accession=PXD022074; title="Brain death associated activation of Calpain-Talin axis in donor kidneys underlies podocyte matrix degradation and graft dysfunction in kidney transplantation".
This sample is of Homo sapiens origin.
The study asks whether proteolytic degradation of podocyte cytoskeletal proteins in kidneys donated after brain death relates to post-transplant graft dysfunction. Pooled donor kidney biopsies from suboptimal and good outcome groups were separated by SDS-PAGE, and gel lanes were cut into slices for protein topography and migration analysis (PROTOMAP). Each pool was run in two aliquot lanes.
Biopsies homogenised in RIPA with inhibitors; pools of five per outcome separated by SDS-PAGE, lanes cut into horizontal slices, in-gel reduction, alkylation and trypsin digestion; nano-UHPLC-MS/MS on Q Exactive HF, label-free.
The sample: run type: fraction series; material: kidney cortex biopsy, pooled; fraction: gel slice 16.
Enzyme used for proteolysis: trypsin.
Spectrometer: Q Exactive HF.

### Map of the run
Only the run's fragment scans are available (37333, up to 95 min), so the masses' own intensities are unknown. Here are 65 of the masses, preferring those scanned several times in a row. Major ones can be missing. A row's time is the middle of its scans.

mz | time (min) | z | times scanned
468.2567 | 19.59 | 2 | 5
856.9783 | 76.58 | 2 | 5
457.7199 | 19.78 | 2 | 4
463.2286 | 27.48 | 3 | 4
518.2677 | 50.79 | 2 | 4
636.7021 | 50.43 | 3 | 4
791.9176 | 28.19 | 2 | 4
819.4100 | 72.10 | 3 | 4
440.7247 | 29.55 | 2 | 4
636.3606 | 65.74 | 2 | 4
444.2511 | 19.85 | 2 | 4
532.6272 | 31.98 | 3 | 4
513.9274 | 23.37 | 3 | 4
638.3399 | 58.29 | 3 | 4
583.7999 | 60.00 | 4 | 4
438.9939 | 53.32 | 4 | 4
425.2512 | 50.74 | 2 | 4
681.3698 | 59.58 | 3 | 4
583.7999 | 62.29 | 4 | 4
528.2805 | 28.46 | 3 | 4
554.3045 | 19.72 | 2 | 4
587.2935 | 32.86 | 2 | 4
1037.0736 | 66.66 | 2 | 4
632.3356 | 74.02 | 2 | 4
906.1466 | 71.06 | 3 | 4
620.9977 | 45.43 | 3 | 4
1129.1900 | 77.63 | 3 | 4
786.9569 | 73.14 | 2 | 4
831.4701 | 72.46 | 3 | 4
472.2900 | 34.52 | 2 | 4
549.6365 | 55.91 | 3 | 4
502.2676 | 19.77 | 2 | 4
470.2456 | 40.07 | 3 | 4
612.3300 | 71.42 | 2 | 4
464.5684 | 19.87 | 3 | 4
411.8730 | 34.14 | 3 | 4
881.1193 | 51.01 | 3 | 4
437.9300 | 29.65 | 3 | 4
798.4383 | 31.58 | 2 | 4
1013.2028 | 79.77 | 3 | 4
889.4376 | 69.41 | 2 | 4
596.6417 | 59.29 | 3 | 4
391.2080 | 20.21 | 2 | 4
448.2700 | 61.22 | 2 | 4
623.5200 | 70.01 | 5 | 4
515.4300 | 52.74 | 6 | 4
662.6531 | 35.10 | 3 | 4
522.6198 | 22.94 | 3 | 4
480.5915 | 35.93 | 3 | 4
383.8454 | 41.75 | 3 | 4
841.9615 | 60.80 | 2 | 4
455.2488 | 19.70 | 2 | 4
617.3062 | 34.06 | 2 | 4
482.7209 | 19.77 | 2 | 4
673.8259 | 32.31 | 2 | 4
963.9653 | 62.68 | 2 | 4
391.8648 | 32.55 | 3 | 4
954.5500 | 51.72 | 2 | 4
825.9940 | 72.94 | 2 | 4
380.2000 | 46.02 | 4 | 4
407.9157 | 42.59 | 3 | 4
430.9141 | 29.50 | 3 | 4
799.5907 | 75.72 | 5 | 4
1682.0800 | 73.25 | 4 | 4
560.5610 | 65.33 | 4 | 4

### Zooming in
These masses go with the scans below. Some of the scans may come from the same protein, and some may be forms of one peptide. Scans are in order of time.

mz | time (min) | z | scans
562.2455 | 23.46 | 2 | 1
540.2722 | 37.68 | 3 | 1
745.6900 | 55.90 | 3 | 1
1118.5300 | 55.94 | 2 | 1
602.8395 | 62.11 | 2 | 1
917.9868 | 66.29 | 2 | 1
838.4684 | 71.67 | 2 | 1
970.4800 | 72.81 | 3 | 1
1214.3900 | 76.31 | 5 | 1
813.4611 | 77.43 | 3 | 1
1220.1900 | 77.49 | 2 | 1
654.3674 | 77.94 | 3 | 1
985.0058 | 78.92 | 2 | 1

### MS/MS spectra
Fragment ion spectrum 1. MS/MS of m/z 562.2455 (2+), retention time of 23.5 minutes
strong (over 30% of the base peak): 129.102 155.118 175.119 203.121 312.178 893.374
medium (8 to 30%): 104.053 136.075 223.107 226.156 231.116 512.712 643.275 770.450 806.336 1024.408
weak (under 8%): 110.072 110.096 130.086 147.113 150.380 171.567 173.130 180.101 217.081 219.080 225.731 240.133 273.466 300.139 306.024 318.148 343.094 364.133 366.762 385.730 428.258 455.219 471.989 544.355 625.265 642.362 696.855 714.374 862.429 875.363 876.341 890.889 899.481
Peaks accounted for:
175.119	y1
312.178	y2
643.275	y5
806.336	y6
893.374	y7
1024.408	y8
512.712	y8++
231.116	b2
318.148	b3
625.265	y5-H2O
875.363	y7-H2O
876.341	y7-NH3
300.139	b3-H2O
203.121	a2
217.081	internal-SE
219.080	internal-MS
104.053	M immonium
110.072	H immonium
136.075	Y immonium
Hits:
1. VMSYSEDHR	confident

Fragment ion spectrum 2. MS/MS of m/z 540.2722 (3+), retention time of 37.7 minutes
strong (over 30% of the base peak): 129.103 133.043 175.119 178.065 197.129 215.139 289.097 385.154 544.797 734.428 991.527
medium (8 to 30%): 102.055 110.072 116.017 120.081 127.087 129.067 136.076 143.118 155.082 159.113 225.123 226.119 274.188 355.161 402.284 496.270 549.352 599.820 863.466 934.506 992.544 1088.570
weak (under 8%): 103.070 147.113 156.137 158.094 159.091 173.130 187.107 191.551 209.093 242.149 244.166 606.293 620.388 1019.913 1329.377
Peaks accounted for:
175.119	y1
274.188	y2
402.284	y3
549.352	y4
620.388	y5
734.428	y6
863.466	y7
934.506	y8
991.527	y9
496.270	y9++
1088.570	y10
544.797	y10++
158.094	y1-NH3
599.820	y11-H2O++
225.123	b2-H2O
385.154	b3-H2O
102.055	a1
215.139	a2
127.087	internal-PG-CO
129.067	internal-GA
155.082	internal-PG
226.119	internal-QP
289.097	internal-C[Carbamidomethyl]Q
355.161	internal-PGAE
120.081	F immonium
133.043	C(cam) immonium
Hits:
1. ELC[Carbamidomethyl]QPGAENAFKVR	confident

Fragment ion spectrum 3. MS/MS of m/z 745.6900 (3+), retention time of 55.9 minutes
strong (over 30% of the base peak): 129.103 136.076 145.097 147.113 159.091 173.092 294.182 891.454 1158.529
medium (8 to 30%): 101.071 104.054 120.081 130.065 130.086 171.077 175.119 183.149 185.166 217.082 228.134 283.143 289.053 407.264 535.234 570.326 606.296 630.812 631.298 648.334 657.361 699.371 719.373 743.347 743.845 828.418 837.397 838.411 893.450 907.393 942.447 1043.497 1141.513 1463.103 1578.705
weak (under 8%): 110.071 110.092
Peaks accounted for:
147.113	y1
294.182	y2
407.264	y3
570.326	y4
699.371	y5
828.418	y6
942.447	y7
1043.497	y8
1158.529	y9
1578.705	y12
173.092	b2
657.361	b7
891.454	b9
129.103	y1-H2O
130.086	y1-NH3
1141.513	y9-NH3
145.097	a2
217.082	internal-DT
120.081	F immonium
136.076	Y immonium
159.091	W immonium
Hits:
1. TALGDKAYAWDTNEEYLFK	confident

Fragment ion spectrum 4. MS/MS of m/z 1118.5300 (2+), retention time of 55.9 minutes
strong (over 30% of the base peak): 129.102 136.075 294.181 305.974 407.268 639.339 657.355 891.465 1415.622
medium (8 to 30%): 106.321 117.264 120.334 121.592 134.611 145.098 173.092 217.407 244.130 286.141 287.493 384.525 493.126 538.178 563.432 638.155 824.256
Peaks accounted for:
294.181	y2
407.268	y3
1415.622	y11
173.092	b2
657.355	b7
891.465	b9
129.102	y1-H2O
639.339	b7-H2O
145.098	a2
244.130	internal-DK
286.141	internal-LGD
136.075	Y immonium
Hits:
1. TALGDKAYAWDTNEEYLFK with an M+1 precursor	possible
2. TALGDKAYAWDTN[Deamidated]EEYLFK	unlikely
The 1 Da shift has two readings: isotope or deamidation.

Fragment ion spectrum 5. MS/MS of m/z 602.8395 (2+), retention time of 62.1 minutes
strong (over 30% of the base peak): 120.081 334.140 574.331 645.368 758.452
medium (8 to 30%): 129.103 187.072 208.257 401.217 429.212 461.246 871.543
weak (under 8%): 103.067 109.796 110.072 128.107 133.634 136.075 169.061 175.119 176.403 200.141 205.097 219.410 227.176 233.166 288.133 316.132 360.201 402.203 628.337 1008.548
Peaks accounted for:
175.119	y1
360.201	y3
461.246	y4
574.331	y5
645.368	y6
758.452	y7
871.543	y8
187.072	b2
334.140	b3
628.337	y6-NH3
169.061	b2-H2O
316.132	b3-H2O
429.212	b4-H2O
205.097	internal-GF
227.176	internal-LL
120.081	F immonium
Hits:
1. EGFLLALTQGR	confident

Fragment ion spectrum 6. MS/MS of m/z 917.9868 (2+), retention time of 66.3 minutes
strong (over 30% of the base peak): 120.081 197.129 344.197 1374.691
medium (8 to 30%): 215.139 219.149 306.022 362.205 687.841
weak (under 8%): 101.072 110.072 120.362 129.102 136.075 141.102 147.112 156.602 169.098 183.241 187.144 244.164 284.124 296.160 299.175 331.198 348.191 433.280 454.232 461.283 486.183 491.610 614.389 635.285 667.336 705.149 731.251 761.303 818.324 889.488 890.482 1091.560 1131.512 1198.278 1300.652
Peaks accounted for:
147.112	y1
244.164	y2
331.198	y3
614.389	y6
1091.560	y10
1374.691	y13
687.841	y13++
215.139	b2
362.205	b3
461.283	b4
129.102	y1-H2O
197.129	b2-H2O
344.197	b3-H2O
187.144	a2
433.280	a4
141.102	internal-PA-CO
169.098	internal-PA
284.124	internal-PAD
348.191	internal-TFV
486.183	internal-PADSD
101.072	Q immonium
120.081	F immonium
Hits:
1. ITFVPADSDFQGILSPK	confident

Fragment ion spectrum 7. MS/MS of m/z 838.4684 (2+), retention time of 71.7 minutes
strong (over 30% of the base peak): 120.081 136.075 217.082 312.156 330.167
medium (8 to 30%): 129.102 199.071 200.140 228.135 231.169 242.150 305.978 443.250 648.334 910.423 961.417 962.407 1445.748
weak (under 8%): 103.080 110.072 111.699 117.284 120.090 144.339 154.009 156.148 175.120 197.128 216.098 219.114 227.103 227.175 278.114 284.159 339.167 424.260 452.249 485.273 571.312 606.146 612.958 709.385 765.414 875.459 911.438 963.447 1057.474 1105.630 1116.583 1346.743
Peaks accounted for:
231.169	y2
765.414	y6
1105.630	y9
1346.743	y11
217.082	b2
330.167	b3
443.250	b4
571.312	b5
1445.748	b12
199.071	b2-H2O
312.156	b3-H2O
200.140	internal-LN-CO
227.175	internal-IL
228.135	internal-LN
242.150	internal-LQ
278.114	internal-YN
485.273	internal-NLKE
136.075	Y immonium
Hits:
1. DTILQLNLKEYNLV	probable

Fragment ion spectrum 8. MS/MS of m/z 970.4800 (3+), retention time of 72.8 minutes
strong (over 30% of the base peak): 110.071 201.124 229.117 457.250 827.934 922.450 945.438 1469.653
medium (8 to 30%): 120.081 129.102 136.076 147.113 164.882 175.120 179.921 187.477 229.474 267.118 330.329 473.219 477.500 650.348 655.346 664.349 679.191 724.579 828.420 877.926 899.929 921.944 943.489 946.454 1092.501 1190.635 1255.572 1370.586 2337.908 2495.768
Peaks accounted for:
175.120	y1
457.250	y4
945.438	y8
473.219	y8++
1092.501	y9
1255.572	y10
1370.586	y11
1469.653	y12
229.117	b2
1190.635	b10
664.349	b11++
827.934	b14++
655.346	b11-H2O++
201.124	a2
110.071	H immonium
120.081	F immonium
136.076	Y immonium
Hits:
1. DLLEDKILYSHLVDYFPEFDGPQR	probable

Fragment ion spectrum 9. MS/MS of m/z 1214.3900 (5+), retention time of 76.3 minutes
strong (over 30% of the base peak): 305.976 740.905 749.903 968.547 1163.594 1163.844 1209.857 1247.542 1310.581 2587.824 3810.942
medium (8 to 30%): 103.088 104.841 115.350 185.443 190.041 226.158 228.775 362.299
Peaks accounted for: none
Hits: no peptide assigned

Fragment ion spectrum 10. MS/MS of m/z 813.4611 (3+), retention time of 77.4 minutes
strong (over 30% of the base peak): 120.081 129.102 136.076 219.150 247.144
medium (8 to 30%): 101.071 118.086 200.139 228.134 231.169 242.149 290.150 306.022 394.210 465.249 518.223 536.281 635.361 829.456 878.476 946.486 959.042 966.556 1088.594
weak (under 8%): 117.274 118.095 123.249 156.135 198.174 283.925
Peaks accounted for:
118.086	y1
231.169	y2
247.144	b2
394.210	b3
465.249	b4
536.281	b5
635.361	b6
878.476	b8
1088.594	y9-NH3
829.456	y14-H2O++
219.150	a2
200.139	internal-LN-CO
228.134	internal-LN
242.149	internal-LQ
290.150	internal-FAA
101.071	Q immonium
120.081	F immonium
136.076	Y immonium
Hits:
1. FVFAAVKDTILQLNLKEYNLV	probable

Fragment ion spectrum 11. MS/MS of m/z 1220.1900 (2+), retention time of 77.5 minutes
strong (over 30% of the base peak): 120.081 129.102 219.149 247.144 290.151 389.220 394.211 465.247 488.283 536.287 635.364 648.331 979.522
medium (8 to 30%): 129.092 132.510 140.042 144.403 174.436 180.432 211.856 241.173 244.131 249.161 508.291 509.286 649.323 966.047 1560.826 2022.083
Peaks accounted for:
247.144	b2
394.211	b3
465.247	b4
536.287	b5
979.522	b9
966.047	b17++
219.149	a2
508.291	a5
244.131	internal-KD
290.151	internal-FAA
389.220	internal-VFAA
120.081	F immonium
Hits:
1. FVFAAVKDTILQLNLKEYNLV with an M+1 precursor	probable

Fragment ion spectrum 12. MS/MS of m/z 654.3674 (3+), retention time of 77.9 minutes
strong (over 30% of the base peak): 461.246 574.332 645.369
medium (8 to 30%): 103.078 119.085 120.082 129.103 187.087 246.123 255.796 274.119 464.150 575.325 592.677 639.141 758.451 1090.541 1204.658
Compared with scan 5, the neutral mass is about 756.42 Da heavier. Shared peaks include that scan's y4, y5, y6 and y7. Moved by the same mass: that scan's b3 to 1090.541 (b9 here).
Peaks accounted for:
461.246	y4
574.332	y5
645.369	y6
758.451	y7
1204.658	y11
274.119	b2
1090.541	b9
246.123	a2
120.082	F immonium
Hits:
1. SWELLKEGFLLALTQGR	probable

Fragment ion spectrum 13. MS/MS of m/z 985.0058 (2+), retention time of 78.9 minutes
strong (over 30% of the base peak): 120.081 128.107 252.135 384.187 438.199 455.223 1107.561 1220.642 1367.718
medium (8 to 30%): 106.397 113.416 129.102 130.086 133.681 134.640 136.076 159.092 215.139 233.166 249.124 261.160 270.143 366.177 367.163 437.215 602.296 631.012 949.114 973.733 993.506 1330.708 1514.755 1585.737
Peaks accounted for:
993.506	y8
1107.561	y9
1220.642	y10
1367.718	y11
270.143	b2
384.187	b3
455.223	b4
602.296	b5
129.102	y1-H2O
130.086	y1-NH3
252.135	b2-H2O
366.177	b3-H2O
367.163	b3-NH3
437.215	b4-H2O
438.199	b4-NH3
128.107	a1
215.139	internal-TL
233.166	internal-FL-CO
261.160	internal-FL
120.081	F immonium
Hits:
1. [Acetyl]-INNAFFLNDQTLEFLK	unlikely

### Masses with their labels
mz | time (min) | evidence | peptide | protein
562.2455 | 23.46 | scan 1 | VMSYSEDHR | BSND
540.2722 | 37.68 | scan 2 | ELC[Carbamidomethyl]QPGAENAFKVR | CLTRN
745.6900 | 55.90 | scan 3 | TALGDKAYAWDTNEEYLFK | CLTRN
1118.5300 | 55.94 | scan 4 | TALGDKAYAWDTNEEYLFK with an M+1 precursor (uncertain) | CLTRN
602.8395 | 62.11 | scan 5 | EGFLLALTQGR | NAGK
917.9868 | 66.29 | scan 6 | ITFVPADSDFQGILSPK | BSND
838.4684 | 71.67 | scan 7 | DTILQLNLKEYNLV | GNA11 (or a close relative)
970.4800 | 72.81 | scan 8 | DLLEDKILYSHLVDYFPEFDGPQR | GNA11
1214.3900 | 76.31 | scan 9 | not assigned | -
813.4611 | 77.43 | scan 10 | FVFAAVKDTILQLNLKEYNLV | GNA11 (or a close relative)
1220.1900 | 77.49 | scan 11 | FVFAAVKDTILQLNLKEYNLV with an M+1 precursor | GNA11 (or a close relative)
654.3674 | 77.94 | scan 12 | SWELLKEGFLLALTQGR | NAGK
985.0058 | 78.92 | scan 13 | [Acetyl]-INNAFFLNDQTLEFLK (only a guess) | CLTRN, if the peptide is right

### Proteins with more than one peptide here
- Scans 1 and 6: 2 peptides of Barttin (BSND, Q8WZ55). These scans cover residues 60-76 and 121-129 of its 320 residues.
- Scans 2, 3 and 4: 2 peptides of Collectrin (CLTRN, Q9HBJ8). These scans cover residues 15-28 and 33-51 of its 222 residues. Scan 13 may belong here too.
- Scans 5 and 12: 2 peptides of N-acetyl-D-glucosamine kinase (NAGK, Q9UJ70). These scans cover residues 275-291 of its 344 residues.
- Scans 7, 8, 10 and 11: 3 peptides of Guanine nucleotide-binding protein subunit alpha-11 (GNA11, P29992). These scans cover residues 277-300 and 339-359 of its 359 residues. 2 of the peptides could also come from a close relative.